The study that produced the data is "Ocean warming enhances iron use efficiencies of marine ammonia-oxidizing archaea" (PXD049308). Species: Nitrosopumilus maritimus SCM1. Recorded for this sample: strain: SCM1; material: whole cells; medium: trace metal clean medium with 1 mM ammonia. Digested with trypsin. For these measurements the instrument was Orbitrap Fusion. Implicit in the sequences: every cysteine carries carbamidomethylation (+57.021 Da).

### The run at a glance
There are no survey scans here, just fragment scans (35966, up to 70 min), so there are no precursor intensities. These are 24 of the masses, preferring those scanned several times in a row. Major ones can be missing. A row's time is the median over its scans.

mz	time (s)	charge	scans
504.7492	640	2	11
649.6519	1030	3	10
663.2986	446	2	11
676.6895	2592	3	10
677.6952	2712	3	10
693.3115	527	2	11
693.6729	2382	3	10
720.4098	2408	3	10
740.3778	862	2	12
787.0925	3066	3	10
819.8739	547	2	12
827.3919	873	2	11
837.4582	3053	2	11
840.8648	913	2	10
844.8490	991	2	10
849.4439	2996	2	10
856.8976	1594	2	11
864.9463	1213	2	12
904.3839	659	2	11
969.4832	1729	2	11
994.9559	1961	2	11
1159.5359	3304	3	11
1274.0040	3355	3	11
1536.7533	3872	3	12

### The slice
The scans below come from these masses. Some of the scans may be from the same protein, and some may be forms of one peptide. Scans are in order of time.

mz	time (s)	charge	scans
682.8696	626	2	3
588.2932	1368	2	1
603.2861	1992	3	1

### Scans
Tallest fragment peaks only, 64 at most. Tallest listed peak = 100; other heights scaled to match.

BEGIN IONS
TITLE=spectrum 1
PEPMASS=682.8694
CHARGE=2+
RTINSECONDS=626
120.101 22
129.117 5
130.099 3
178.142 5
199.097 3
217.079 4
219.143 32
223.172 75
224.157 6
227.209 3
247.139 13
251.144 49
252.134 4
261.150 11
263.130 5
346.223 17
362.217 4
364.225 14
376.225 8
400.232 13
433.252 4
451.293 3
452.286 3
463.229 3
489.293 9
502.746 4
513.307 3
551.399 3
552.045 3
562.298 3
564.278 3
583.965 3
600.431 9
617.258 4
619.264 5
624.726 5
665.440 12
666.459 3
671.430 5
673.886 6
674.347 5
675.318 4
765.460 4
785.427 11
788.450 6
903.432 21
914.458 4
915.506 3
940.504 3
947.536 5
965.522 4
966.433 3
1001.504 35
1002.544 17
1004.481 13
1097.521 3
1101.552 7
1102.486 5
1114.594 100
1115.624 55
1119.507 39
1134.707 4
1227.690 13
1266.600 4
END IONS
Sequence: HIISENASIPAGR
Assignment confidence: 99%
Peak annotations:
* 129.117 = R immonium
* 217.079 = internal SE
* 251.144 = b(2)
* 346.223 = b(3)-H2O
* 364.225 = b(3)
* 400.232 = y(4)
* 433.252 = b(4)-H2O
* 513.307 = y(5)
* 562.298 = b(5)-H2O
* 673.886 = prec-H2O++
* 674.347 = prec-NH3++
* 785.427 = y(8)
* 914.458 = y(9)
* 965.522 = b(9)
* 1001.504 = y(10)
* 1097.521 = y(11)-NH3
* 1114.594 = y(11)
* 1115.624 = b(11)-H2O
* 1227.690 = y(12)

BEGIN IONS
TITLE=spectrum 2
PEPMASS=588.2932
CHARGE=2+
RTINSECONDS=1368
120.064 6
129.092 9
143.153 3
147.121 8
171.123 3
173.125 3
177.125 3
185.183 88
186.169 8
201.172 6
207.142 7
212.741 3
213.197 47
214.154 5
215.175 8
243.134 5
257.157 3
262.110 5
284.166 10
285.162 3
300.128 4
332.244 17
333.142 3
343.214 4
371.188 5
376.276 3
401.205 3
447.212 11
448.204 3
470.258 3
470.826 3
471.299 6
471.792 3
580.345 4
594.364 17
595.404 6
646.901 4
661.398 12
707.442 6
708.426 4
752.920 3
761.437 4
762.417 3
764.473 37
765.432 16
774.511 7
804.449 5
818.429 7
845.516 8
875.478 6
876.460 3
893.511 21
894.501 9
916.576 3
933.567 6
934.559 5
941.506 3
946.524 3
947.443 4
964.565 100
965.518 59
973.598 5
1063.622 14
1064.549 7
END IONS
Sequence: LEEMEIFHK
Assignment confidence: 90%
Peak annotations:
* 243.134 = b(2)
* 284.166 = y(2)

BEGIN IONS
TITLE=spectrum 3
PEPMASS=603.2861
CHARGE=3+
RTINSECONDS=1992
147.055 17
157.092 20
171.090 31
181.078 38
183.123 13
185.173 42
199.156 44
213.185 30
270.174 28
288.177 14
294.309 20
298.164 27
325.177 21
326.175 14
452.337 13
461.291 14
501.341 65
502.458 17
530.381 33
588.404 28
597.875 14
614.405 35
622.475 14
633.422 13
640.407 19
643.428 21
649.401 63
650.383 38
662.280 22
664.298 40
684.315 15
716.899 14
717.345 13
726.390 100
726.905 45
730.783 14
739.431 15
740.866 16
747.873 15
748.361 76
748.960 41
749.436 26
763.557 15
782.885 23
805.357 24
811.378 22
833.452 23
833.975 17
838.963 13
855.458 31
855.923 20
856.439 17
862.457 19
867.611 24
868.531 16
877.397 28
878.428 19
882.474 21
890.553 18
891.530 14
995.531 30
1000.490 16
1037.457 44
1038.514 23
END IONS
Sequence: TTLPNLMCEDNCVLK
Assignment confidence: 60%
Peak annotations:
* 748.361 = y(6)
* 877.397 = y(7)
* 1037.457 = y(8)

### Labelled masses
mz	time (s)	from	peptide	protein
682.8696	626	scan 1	HIISENASIPAGR	Transcriptional regulator protein-like protein (A9A2J5)
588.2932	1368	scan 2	LEEMEIFHK	gmd
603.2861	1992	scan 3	TTLPNLMCEDNCVLK (uncertain)	Uncharacterized protein (A9A5U2), if the peptide is right